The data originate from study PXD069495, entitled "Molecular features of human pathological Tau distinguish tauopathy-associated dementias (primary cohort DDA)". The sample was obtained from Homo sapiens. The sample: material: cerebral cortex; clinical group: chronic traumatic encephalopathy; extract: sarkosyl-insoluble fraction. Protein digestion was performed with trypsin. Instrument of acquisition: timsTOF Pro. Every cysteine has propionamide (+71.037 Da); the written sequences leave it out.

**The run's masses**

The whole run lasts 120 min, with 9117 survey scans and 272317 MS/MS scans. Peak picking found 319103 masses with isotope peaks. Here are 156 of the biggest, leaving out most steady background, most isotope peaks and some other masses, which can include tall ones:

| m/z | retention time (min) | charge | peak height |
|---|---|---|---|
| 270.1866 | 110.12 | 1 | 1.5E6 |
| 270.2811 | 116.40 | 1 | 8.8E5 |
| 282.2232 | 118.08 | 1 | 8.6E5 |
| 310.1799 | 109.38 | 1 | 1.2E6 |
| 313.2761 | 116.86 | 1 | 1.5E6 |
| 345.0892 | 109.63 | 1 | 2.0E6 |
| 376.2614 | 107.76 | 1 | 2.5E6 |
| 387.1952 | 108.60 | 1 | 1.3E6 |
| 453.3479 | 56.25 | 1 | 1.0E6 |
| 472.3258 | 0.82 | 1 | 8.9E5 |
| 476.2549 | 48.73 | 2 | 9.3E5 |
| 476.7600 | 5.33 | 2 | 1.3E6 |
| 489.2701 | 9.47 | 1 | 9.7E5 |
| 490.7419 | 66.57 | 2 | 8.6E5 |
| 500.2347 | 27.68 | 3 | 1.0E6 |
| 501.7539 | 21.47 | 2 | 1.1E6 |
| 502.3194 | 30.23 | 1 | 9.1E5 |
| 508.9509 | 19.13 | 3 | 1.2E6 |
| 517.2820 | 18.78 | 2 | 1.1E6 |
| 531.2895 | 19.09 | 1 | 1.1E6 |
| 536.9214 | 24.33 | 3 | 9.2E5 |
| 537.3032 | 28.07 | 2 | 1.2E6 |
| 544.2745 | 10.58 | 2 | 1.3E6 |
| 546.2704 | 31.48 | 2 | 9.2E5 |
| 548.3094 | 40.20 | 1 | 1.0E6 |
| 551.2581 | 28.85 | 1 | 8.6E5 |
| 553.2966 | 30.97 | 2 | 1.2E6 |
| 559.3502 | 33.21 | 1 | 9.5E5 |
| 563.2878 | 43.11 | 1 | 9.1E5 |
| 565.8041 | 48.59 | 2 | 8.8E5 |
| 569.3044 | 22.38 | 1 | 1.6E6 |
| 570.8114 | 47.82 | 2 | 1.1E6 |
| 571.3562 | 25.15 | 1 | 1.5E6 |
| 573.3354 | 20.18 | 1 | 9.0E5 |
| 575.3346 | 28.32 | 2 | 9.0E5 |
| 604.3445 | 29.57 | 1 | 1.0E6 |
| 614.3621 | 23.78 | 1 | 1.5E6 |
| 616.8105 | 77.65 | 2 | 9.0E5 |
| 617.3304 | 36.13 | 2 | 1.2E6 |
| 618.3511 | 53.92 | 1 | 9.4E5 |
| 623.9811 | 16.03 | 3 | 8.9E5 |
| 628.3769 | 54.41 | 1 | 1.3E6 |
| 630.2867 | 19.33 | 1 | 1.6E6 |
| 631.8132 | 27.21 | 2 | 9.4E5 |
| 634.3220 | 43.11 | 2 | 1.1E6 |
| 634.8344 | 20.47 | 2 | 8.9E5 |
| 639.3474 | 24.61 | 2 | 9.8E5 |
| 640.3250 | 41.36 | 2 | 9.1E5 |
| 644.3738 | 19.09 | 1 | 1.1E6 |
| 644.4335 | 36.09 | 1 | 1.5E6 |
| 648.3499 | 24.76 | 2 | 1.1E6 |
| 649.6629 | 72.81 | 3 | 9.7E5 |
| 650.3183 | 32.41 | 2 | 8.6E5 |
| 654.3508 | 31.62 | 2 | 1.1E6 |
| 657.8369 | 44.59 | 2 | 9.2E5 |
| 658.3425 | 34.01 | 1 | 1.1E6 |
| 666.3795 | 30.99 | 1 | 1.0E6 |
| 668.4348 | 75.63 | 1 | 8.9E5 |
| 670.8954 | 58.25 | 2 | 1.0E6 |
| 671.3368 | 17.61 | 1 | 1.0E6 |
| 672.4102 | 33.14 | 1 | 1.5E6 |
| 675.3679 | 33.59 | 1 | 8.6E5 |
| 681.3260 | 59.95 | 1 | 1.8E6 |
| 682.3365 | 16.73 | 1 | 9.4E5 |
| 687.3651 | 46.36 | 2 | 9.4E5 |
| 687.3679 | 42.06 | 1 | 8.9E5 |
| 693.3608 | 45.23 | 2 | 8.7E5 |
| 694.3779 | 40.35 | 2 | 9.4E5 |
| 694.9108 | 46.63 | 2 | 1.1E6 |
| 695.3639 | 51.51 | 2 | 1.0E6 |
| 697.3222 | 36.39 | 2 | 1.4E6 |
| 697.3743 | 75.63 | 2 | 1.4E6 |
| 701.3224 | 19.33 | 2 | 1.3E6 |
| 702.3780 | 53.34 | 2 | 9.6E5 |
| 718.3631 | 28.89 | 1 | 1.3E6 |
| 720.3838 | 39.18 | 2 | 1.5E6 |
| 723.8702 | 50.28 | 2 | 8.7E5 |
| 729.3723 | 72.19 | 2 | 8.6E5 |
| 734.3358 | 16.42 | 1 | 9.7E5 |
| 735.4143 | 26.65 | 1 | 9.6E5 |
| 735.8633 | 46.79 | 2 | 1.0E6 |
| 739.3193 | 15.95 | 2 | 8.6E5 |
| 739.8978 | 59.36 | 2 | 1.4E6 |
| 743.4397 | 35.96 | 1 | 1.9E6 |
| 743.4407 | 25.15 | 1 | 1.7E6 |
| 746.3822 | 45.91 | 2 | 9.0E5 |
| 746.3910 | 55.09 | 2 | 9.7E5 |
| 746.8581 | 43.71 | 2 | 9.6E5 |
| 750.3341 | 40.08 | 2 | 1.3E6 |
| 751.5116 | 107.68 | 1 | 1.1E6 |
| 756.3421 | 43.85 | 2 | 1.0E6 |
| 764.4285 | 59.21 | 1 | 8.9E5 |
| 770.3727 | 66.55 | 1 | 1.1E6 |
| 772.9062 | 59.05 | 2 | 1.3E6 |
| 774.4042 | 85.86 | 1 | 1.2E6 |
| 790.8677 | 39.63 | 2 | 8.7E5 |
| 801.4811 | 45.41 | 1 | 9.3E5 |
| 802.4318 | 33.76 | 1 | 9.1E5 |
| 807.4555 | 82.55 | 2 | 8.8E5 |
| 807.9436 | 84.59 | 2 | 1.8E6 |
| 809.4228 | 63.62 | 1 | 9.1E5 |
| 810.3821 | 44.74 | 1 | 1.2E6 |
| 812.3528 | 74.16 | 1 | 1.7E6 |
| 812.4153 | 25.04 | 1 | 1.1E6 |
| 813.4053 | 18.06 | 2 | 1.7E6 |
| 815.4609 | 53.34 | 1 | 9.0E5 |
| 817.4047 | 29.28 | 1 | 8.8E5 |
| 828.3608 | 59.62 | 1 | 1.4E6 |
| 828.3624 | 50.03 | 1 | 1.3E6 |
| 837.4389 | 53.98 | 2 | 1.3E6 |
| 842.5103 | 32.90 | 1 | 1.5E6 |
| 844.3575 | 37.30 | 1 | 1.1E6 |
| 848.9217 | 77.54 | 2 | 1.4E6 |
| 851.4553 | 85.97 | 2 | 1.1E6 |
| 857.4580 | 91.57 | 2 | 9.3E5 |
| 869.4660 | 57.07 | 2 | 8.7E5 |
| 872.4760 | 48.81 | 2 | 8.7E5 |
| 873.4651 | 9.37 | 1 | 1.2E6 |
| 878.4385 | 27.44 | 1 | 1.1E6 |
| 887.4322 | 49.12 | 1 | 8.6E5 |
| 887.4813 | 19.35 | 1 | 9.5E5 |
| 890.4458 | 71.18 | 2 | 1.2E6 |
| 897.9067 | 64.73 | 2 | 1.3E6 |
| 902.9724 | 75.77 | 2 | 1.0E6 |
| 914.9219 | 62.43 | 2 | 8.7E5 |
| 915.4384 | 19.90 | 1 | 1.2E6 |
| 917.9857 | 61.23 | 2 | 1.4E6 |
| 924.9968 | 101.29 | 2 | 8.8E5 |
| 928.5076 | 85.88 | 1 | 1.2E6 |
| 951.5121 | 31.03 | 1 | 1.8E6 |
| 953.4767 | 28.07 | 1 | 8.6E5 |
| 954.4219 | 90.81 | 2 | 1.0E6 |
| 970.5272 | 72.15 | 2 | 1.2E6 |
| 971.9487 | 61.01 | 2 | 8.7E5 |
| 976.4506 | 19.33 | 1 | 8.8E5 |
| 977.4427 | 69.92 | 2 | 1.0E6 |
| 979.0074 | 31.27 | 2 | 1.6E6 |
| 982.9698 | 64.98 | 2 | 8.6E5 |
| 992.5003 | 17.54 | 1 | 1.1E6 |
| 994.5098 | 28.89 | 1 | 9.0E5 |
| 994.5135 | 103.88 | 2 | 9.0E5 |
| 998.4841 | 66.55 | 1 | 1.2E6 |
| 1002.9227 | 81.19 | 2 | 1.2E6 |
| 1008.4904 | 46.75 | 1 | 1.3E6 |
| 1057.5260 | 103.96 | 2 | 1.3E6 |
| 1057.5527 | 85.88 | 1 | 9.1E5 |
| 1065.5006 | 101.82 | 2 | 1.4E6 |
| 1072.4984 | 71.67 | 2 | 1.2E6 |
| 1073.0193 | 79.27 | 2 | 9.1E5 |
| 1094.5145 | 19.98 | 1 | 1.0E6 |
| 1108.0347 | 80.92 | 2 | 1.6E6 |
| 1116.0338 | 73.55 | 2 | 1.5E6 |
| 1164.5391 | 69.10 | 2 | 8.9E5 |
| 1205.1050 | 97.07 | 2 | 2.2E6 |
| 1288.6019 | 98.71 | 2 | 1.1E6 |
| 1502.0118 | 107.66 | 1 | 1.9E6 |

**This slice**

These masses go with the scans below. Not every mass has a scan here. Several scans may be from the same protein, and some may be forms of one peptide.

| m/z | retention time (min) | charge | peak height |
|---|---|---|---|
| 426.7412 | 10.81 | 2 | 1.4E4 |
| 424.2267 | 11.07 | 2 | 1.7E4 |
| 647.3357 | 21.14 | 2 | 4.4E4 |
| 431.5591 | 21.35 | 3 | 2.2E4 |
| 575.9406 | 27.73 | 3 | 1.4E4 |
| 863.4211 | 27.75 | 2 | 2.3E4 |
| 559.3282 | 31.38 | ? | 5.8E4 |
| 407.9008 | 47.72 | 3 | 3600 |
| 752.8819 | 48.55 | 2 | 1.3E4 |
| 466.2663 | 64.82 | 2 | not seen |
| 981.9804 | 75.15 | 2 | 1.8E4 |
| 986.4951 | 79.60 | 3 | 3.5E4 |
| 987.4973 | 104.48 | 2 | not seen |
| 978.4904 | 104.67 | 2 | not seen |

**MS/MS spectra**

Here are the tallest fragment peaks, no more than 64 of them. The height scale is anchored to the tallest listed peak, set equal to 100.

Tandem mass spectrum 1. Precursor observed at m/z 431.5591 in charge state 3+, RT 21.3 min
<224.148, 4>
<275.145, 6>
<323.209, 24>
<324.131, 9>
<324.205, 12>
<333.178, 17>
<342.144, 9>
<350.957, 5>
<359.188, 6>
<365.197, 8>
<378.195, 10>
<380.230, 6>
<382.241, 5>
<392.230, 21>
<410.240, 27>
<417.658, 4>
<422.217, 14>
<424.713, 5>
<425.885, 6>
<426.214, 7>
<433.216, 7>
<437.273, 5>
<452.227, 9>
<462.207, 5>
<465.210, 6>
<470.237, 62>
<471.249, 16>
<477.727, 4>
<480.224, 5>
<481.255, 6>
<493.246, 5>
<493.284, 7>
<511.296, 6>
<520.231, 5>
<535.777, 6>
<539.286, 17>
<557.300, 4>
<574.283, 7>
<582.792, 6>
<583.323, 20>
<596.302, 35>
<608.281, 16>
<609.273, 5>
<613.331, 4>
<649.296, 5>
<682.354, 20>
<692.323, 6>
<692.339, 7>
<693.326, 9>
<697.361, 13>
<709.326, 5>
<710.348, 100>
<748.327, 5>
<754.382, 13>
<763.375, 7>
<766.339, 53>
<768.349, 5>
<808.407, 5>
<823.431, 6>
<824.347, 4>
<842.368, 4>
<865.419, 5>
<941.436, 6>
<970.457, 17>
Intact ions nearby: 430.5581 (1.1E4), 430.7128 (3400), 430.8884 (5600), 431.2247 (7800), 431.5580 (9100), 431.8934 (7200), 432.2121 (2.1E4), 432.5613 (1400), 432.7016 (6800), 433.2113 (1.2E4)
Marked peaks: 323.209: b3-H2O; 324.131: int HAD; 333.178: y3; 410.240: b4-H2O; 422.217: int GNIH; 425.885: precursor-NH3 3+; 433.216: y8 2+; 452.227: y4-H2O; 470.237: y4; 539.286: b5; 574.283: y11-NH3 2+; 583.323: y5; 596.302: b6; 682.354: a7; 692.339: b7-H2O; 693.326: b7-NH3; 697.361: y6; 710.348: b7; 754.382: y7; 823.431: b8; 865.419: y8
Call: QLVSE(-18.01)GNIHADK
Estimated probability: 45%
Also possible: QLVS(-18.01)EGNIHADK - 25%
Protein: Spectrin beta chain, non-erythrocytic 2 (SPTBN2, O15020), if the peptide is right

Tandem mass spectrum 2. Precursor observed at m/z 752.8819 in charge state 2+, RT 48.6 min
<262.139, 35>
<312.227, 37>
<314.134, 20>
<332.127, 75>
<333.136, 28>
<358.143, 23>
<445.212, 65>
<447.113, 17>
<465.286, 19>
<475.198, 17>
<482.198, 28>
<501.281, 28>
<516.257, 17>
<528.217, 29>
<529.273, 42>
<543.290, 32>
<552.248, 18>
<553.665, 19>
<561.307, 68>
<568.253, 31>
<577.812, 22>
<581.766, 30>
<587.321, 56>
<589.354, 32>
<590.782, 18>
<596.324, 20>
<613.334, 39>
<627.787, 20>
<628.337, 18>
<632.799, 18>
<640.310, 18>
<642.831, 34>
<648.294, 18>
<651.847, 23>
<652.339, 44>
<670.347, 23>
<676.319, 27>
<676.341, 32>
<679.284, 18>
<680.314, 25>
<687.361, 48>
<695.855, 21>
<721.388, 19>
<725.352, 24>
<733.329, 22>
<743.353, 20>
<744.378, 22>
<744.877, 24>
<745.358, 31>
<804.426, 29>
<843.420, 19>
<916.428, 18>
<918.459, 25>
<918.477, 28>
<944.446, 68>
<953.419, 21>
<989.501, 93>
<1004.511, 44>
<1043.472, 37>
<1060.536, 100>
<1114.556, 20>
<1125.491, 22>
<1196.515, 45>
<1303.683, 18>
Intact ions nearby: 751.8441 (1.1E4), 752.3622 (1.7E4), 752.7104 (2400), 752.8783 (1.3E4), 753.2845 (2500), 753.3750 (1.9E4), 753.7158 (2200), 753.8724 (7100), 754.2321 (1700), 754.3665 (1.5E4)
Marked peaks: 262.139: y2; 332.127: b3; 445.212: b4; 516.257: b5; 543.290: y4-H2O; 561.307: y4; 587.321: y10 2+; 642.831: y11-H2O 2+; 651.847: y11 2+; 676.341: y5; 687.361: y12 2+; 744.378: precursor-NH3 2+; 744.877: precursor-NH3 2+ isotope; 804.426: y6; 918.477: y7; 944.446: b9; 989.501: y8; 1060.536: y9
Call: MAELAANKDWLDK
Estimated probability: 99%
Also possible: -
Protein: Spectrin beta chain, non-erythrocytic 2 (SPTBN2, O15020)

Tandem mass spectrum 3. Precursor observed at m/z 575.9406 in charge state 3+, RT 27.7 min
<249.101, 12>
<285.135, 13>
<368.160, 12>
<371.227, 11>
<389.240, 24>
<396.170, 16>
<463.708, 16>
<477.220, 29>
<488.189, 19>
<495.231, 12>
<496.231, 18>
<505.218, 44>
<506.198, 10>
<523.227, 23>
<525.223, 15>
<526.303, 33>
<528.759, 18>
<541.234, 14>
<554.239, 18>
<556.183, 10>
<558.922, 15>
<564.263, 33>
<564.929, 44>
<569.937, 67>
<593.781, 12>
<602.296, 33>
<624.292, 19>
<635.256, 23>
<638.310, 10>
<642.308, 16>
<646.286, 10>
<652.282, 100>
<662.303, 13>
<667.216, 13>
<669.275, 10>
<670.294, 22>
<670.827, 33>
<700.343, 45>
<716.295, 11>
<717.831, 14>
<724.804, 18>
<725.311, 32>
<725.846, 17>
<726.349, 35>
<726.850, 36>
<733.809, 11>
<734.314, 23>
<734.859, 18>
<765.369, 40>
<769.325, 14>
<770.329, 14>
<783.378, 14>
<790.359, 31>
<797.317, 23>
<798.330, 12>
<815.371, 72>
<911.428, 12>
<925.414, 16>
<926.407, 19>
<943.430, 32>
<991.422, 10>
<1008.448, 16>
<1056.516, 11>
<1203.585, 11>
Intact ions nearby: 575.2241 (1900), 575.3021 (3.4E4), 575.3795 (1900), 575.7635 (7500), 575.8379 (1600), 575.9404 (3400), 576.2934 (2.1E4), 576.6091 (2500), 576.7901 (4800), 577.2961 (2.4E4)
Marked peaks: 285.135: int HF; 368.160: b3-H2O; 371.227: y3-H2O; 389.240: y3; 463.708: y7-NH3 2+; 495.231: a4; 505.218: b4-H2O; 506.198: b4-NH3; 523.227: b4; 526.303: y4; 528.759: y8 2+; 554.239: int CHEL; 556.183: int DCHE; 569.937: precursor-H2O 3+; 593.781: y9-NH3 2+; 602.296: y9 2+; 652.282: b5-H2O; 662.303: y10-NH3 2+; 670.294: b5; 670.827: y10 2+; 700.343: y5; 724.804: b11-H2O 2+; 725.846: y11-H2O 2+; 726.349: y11-NH3 2+; 726.850: y11-NH3 2+ isotope; 733.809: b11 2+; 734.859: y11 2+; 765.369: b6-H2O; 783.378: b6; 790.359: b12 2+; 815.371: y6; 911.428: b7; 925.414: y7-H2O; 926.407: y7-NH3; 943.430: y7; 1008.448: b8-H2O; 1056.516: y8; 1203.585: y9
Call: EQQHFLQDCHELK
Estimated probability: 99%
Also possible: -
Protein: Spectrin beta chain, non-erythrocytic 2 (SPTBN2, O15020)

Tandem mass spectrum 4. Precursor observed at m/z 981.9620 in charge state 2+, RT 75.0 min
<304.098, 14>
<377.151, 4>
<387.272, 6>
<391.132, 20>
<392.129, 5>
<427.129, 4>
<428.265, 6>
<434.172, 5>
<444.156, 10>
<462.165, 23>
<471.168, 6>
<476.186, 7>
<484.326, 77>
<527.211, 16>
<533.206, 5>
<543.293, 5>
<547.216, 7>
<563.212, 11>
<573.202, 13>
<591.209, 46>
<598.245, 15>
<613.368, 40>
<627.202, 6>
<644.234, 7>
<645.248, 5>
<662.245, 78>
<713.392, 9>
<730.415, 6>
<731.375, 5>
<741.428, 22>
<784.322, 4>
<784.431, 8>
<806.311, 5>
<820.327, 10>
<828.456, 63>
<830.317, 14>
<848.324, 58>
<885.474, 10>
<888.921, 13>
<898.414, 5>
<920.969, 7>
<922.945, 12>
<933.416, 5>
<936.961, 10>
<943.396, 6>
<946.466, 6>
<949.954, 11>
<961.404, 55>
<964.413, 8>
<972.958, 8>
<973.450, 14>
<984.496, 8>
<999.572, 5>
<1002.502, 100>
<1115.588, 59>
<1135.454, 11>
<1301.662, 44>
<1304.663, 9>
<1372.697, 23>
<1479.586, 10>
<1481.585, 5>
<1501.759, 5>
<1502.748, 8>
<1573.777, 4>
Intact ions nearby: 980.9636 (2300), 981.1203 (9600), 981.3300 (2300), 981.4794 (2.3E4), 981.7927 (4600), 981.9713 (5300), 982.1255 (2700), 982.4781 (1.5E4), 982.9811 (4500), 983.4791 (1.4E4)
Marked peaks: 387.272: y3; 391.132: b4; 434.172: a5; 444.156: b5-H2O; 462.165: b5; 484.326: y4; 527.211: b6-CH4SO; 563.212: a6; 573.202: b6-H2O; 591.209: b6; 598.245: b7-CH4SO; 613.368: y5; 644.234: b7-H2O; 662.245: b7; 741.428: y6; 784.322: b8-CH4SO; 820.327: a8; 828.456: y7; 830.317: b8-H2O; 848.324: b8; 888.921: y15 2+; 933.416: a9; 943.396: b9-H2O; 949.954: precursor-CH4SO 2+; 961.404: b9; 972.958: precursor-H2O 2+; 973.450: precursor-NH3 2+; 984.496: y8-H2O; 1002.502: y8; 1115.588: y9; 1135.454: b10; 1301.662: y10; 1372.697: y11; 1479.586: b13; 1501.759: y12
Call: DAGM(+15.99)AEAWLCSQEPLVR
Estimated probability: 99%
Also possible: -
Protein: Spectrin beta chain, non-erythrocytic 2 (SPTBN2, O15020)

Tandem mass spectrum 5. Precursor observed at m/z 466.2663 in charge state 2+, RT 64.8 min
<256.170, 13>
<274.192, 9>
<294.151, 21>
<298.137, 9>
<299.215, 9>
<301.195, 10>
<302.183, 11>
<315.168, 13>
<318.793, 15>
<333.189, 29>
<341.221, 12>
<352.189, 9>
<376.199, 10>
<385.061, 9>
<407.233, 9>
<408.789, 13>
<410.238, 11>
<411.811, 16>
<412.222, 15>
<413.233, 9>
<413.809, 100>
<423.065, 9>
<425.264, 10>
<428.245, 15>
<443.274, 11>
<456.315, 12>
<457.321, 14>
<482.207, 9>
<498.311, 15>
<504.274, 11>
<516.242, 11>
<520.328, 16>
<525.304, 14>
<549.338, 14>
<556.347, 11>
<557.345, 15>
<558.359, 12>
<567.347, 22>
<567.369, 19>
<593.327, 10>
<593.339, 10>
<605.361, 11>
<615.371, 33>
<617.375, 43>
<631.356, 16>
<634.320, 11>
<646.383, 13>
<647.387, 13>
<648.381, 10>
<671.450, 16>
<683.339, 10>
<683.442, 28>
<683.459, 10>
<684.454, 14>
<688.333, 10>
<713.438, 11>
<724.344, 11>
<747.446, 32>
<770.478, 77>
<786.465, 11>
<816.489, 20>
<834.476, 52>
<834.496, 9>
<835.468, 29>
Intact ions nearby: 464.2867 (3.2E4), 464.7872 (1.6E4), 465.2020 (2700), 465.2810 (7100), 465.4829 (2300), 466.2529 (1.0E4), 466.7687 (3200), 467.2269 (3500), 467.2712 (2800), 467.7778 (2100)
Marked peaks: 256.170: a3; 294.151: y2; 407.233: y3; 412.222: b4; 525.304: b5; 631.356: y5-NH3; 648.381: y5; 683.442: y6-CH4SO; 747.446: y6; 770.478: y7-CH4SO; 834.476: y7
Call: PSVQLLM(+15.99)K
Estimated probability: 99%
Also possible: -
Protein: Spectrin beta chain, non-erythrocytic 2 (SPTBN2, O15020)

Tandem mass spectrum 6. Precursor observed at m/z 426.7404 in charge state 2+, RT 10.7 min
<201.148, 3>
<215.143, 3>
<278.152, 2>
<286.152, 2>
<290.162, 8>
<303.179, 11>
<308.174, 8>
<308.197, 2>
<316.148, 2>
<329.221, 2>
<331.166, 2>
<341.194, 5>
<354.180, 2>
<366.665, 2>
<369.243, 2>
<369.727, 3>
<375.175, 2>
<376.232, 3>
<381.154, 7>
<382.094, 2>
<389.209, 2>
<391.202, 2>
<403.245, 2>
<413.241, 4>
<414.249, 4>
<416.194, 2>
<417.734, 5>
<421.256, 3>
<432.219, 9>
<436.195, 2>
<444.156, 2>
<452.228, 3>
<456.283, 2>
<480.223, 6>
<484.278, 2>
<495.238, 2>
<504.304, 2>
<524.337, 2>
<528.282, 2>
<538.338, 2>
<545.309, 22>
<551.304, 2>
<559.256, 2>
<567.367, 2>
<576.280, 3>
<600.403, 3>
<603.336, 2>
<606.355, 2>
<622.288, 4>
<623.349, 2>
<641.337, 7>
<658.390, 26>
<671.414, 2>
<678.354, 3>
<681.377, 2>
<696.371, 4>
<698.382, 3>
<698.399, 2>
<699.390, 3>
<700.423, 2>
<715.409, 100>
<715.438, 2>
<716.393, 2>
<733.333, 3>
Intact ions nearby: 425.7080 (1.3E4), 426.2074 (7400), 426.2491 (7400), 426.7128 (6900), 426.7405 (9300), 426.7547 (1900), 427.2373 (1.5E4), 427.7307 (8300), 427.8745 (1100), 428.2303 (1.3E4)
Marked peaks: 286.152: y3-NH3; 290.162: b3-H2O; 303.179: y3; 308.174: b3; 403.245: b4-H2O; 413.241: int GLLE; 417.734: precursor-H2O 2+; 421.256: b4; 432.219: y4; 528.282: y5-NH3; 545.309: y5; 603.336: b6-H2O; 658.390: y6; 678.354: b7; 698.382: y7-NH3; 715.409: y7
Call: HGLLEAGR
Estimated probability: 99%
Also possible: -
Protein: Spectrin beta chain, non-erythrocytic 2 (SPTBN2, O15020)

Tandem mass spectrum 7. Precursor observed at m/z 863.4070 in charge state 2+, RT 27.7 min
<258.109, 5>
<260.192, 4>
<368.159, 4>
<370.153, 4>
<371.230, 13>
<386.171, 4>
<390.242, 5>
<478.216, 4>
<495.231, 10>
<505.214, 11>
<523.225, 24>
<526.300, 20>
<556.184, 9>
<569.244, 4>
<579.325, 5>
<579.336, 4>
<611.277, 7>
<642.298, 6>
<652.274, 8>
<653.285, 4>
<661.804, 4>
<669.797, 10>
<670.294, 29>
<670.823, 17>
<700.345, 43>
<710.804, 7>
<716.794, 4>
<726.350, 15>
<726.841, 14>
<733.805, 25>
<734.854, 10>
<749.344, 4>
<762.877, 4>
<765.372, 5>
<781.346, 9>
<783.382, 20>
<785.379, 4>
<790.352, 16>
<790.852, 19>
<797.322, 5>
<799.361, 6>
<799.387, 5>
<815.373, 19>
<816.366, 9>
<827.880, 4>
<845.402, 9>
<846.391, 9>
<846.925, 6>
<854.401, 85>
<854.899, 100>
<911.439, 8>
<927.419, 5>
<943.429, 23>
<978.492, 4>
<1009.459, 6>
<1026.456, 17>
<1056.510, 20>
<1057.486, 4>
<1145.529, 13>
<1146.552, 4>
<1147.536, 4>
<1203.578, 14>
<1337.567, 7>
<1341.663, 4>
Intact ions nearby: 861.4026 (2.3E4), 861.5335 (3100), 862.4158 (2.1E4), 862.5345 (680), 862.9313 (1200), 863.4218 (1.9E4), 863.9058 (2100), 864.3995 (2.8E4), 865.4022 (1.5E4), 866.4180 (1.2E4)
Same neutral mass as scan 3, in a different charge state and at about the same time. Recurring here: scan 3's y4, y5, y6, y7, y8, y9, y10 2+ and y11 2+.
Marked peaks: 258.109: b2; 260.192: y2; 368.159: b3-H2O; 371.230: y3-H2O; 386.171: b3; 495.231: a4; 505.214: b4-H2O; 523.225: b4; 526.300: y4; 556.184: int DCHE; 642.298: a5; 652.274: b5-H2O; 670.294: b5; 670.823: y10 2+; 700.345: y5; 726.350: y11-NH3 2+; 733.805: b11 2+; 734.854: y11 2+; 765.372: b6-H2O; 781.346: b12-H2O 2+; 783.382: b6; 790.352: b12 2+; 790.852: b12 2+ isotope; 815.373: y6; 854.401: precursor-H2O 2+; 854.899: precursor-NH3 2+; 911.439: b7; 943.429: y7; 1026.456: b8; 1056.510: y8; 1203.578: y9; 1337.567: b10
Call: EQQHFLQDCHELK
Estimated probability: 99%
Also possible: -
Protein: Spectrin beta chain, non-erythrocytic 2 (SPTBN2, O15020)

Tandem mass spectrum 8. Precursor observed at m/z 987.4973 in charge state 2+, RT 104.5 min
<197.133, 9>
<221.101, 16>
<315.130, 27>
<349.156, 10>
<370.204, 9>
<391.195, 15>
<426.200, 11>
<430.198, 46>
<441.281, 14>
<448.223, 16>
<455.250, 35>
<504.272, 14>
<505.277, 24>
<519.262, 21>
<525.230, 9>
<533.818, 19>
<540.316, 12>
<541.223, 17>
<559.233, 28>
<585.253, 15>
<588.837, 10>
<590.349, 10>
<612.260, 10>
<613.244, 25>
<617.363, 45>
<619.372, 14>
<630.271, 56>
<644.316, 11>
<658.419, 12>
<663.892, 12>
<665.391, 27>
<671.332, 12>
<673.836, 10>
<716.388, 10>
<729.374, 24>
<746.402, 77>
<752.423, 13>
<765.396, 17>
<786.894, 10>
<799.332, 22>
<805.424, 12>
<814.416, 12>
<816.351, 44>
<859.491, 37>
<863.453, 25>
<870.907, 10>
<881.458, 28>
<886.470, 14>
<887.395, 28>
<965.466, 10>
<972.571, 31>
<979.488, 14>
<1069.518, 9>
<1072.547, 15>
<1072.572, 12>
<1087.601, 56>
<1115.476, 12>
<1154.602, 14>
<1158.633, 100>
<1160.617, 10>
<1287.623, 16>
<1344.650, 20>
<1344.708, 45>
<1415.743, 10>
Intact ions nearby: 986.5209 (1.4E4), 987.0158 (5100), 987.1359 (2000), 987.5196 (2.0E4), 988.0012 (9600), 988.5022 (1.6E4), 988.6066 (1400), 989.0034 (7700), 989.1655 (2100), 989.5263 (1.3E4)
Marked peaks: 315.130: int NEA; 391.195: y3; 430.198: b4; 504.272: y4; 541.223: b5-H2O; 559.233: b5; 612.260: b6-H2O; 613.244: b6-NH3; 617.363: y5; 630.271: b6; 729.374: y6-NH3; 746.402: y6; 799.332: b7-NH3; 816.351: b7; 859.491: y7; 886.470: y15 2+; 887.395: b8; 972.571: y8; 1087.601: y9; 1158.633: y10; 1344.708: y11; 1415.743: y12
Call: DSLNEAWADLLELLDTR
Estimated probability: 99%
Also possible: -
Protein: Spectrin beta chain, non-erythrocytic 2 (SPTBN2, O15020)

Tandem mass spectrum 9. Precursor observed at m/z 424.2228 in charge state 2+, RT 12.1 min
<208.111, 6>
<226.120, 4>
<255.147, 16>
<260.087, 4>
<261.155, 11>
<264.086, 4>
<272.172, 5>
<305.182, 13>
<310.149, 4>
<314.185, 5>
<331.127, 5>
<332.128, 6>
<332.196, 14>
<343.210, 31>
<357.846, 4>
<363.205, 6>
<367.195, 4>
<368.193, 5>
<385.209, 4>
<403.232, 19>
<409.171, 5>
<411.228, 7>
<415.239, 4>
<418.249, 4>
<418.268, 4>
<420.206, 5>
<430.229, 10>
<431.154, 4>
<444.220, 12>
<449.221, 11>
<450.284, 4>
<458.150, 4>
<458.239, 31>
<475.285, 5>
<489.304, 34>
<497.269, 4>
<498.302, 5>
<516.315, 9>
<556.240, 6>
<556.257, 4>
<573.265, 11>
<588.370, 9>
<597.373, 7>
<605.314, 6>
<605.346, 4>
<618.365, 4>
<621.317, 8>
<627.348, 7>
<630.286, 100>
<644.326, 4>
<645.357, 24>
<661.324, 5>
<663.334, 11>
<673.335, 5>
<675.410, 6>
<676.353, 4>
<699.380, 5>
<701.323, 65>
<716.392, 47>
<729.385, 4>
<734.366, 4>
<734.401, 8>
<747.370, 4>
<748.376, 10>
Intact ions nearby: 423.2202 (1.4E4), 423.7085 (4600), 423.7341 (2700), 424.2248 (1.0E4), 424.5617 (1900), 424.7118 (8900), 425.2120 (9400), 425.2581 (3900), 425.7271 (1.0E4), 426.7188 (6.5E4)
Marked peaks: 261.155: y2; 332.128: b3; 332.196: y3; 385.209: int AELA; 403.232: y4; 516.315: y5; 627.348: y6-H2O; 645.357: y6; 673.335: a7; 699.380: y7-NH3; 701.323: b7; 716.392: y7
Call: MAELAANK
Estimated probability: 99%
Also possible: -
Protein: Spectrin beta chain, non-erythrocytic 2 (SPTBN2, O15020)

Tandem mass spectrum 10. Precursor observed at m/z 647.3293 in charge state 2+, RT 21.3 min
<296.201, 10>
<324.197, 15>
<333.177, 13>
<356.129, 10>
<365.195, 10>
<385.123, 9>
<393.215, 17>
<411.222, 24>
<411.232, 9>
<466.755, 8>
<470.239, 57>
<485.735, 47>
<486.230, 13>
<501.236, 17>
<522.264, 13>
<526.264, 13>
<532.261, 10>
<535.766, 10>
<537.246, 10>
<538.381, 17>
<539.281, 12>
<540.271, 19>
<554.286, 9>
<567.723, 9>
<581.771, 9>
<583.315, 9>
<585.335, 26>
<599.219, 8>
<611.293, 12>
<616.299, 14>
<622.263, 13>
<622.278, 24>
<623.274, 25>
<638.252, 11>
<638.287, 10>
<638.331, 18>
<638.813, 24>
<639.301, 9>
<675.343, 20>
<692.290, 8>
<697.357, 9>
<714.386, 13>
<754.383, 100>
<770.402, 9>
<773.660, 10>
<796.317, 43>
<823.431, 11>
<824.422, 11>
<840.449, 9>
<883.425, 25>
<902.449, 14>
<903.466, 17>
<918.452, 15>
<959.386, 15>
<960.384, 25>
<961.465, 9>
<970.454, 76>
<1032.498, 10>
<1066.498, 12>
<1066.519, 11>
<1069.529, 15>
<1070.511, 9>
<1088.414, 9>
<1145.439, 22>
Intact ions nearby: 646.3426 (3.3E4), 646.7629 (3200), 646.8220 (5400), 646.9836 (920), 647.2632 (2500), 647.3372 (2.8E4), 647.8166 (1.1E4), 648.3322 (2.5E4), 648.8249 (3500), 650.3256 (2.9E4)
Marked peaks: 296.201: a3; 324.197: b3; 333.177: y3; 365.195: int NIH; 393.215: b4-H2O; 411.222: b4; 470.239: y4; 485.735: y9 2+; 522.264: b5-H2O; 526.264: y10-H2O 2+; 540.271: b5; 583.315: y5; 638.331: precursor-H2O 2+; 638.813: precursor-NH3 2+; 697.357: y6; 754.383: y7; 824.422: b8; 883.425: y8; 961.465: b9; 970.454: y9; 1032.498: b10; 1069.529: y10
Call: (-17.03)-QLVSEGNIHADK
Estimated probability: 99%
Also possible: -
Protein: Spectrin beta chain, non-erythrocytic 2 (SPTBN2, O15020)

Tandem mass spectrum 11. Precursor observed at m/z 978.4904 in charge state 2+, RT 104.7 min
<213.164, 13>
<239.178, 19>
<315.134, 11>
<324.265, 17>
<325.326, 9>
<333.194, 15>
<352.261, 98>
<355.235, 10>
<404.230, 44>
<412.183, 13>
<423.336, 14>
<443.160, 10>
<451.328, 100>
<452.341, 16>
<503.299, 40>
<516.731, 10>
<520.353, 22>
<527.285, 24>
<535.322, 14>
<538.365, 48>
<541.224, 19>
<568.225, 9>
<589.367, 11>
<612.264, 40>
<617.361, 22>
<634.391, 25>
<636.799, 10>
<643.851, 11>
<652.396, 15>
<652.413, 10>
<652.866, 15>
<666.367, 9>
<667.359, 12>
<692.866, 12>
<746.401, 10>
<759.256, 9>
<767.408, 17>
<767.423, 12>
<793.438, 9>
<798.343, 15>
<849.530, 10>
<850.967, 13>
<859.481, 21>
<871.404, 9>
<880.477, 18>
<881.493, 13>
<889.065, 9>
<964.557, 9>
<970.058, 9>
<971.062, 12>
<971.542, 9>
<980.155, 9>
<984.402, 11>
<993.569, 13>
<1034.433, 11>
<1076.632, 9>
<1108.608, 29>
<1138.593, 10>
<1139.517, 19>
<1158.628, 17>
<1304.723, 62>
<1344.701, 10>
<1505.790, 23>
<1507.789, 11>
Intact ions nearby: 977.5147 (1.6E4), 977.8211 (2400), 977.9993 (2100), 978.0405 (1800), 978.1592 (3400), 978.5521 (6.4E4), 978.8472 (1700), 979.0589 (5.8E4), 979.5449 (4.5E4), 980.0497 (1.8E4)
Marked peaks: 412.183: b4; 541.224: b5; 612.264: b6; 617.361: y5; 746.401: y6; 798.343: b7; 859.481: y7; 984.402: b9; 1158.628: y10; 1344.701: y11
Call: DS(-18.01)LNEAWADLLELLDTR
Estimated probability: 20%
Also possible: D(-18.01)SLNEAWADLLELLDTR - 15%
Protein: Spectrin beta chain, non-erythrocytic 2 (SPTBN2, O15020), if the peptide is right

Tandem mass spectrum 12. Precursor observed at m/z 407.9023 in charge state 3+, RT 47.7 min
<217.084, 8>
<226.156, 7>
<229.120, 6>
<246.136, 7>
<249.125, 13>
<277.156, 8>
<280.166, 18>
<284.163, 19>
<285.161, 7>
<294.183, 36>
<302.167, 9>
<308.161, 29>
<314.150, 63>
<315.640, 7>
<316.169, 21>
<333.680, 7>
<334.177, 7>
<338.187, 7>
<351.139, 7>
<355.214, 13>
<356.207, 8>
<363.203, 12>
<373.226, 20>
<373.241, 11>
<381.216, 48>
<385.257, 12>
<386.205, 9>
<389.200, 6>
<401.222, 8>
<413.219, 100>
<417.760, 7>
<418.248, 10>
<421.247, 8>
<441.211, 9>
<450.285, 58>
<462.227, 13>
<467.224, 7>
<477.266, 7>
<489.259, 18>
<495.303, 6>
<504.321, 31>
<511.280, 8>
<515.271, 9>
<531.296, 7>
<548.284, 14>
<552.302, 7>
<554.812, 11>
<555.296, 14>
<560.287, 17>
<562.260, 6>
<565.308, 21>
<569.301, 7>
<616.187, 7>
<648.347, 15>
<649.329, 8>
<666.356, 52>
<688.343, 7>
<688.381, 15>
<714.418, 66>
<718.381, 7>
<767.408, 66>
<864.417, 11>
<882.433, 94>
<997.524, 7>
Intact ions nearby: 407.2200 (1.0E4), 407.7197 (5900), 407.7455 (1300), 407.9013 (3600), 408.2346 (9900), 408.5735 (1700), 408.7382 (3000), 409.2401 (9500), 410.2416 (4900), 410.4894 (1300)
Marked peaks: 333.680: y5 2+; 450.285: y3; 489.259: y8-H2O 2+; 548.284: y4-NH3; 554.812: y9 2+; 565.308: y4; 648.347: y5-H2O; 649.329: y5-NH3; 666.356: y5; 767.408: y6; 864.417: y7-H2O; 882.433: y7
Call: LLLDTTDKFR
Estimated probability: 99%
Also possible: -
Protein: Spectrin beta chain, non-erythrocytic 2 (SPTBN2, O15020)

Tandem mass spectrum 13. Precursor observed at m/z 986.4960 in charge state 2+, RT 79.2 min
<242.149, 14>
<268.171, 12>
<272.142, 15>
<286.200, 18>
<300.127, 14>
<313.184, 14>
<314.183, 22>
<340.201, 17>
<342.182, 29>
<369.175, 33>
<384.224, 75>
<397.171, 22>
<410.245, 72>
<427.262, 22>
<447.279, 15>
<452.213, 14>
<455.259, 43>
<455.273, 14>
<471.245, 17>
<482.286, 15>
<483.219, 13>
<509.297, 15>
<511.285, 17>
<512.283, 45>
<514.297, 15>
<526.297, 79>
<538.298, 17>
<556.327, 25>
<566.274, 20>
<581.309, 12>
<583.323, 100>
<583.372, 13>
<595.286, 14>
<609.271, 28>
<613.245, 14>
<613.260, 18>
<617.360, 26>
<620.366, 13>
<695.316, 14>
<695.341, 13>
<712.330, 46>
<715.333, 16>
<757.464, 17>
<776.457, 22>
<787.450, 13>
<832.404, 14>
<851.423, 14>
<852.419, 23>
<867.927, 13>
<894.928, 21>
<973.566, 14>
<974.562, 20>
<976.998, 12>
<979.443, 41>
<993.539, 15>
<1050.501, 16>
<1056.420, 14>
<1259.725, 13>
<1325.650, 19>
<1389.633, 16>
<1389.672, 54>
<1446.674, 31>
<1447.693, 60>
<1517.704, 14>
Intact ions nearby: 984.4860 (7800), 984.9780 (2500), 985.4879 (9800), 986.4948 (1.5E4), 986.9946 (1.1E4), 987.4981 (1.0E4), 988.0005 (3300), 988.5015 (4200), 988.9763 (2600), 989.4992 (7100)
Marked peaks: 242.149: b3; 313.184: b4; 384.224: b5; 455.259: b6; 526.297: b7; 583.323: b8; 609.271: y4; 695.341: y11 2+; 715.333: y12-NH3 2+; 832.404: y6-H2O; 979.443: y7; 993.539: b12; 1050.501: y8; 1389.672: y11; 1446.674: y12; 1517.704: y13
Call: ALGAAAAGPELAELQEM(+15.99)WK
Estimated probability: 99%
Also possible: -
Protein: Spectrin beta chain, non-erythrocytic 2 (SPTBN2, O15020)

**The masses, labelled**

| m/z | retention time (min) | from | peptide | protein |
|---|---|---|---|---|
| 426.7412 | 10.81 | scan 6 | HGLLEAGR | SPTBN2 |
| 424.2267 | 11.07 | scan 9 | MAELAANK | SPTBN2 |
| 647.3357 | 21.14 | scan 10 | (-17.03)-QLVSEGNIHADK | SPTBN2 |
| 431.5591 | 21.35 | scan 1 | QLVSE(-18.01)GNIHADK (only a guess) | SPTBN2, if the peptide is right |
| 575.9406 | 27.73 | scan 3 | EQQHFLQDCHELK | SPTBN2 |
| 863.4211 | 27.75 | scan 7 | EQQHFLQDCHELK | SPTBN2 |
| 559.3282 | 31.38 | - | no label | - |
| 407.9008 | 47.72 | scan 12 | LLLDTTDKFR | SPTBN2 |
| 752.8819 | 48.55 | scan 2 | MAELAANKDWLDK | SPTBN2 |
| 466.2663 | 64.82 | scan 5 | PSVQLLM(+15.99)K | SPTBN2 |
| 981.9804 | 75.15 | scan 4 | DAGM(+15.99)AEAWLCSQEPLVR | SPTBN2 |
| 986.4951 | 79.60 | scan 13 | ALGAAAAGPELAELQEM(+15.99)WK | SPTBN2 |
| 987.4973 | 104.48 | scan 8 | DSLNEAWADLLELLDTR | SPTBN2 |
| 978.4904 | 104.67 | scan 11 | DS(-18.01)LNEAWADLLELLDTR (only a guess) | SPTBN2, if the peptide is right |

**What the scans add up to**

- Scans 2, 3, 4, 5, 6, 7, 8, 9, 10, 12 and 13: 10 peptides of Spectrin beta chain, non-erythrocytic 2 (SPTBN2, O15020). These scans cover residues 1229-1248, 1279-1291, 1323-1335, 1521-1528, 1553-1571, 1777-1793, 1902-1911 and 2021-2037 of its 2390 residues. Scans 1 and 11 may belong here too.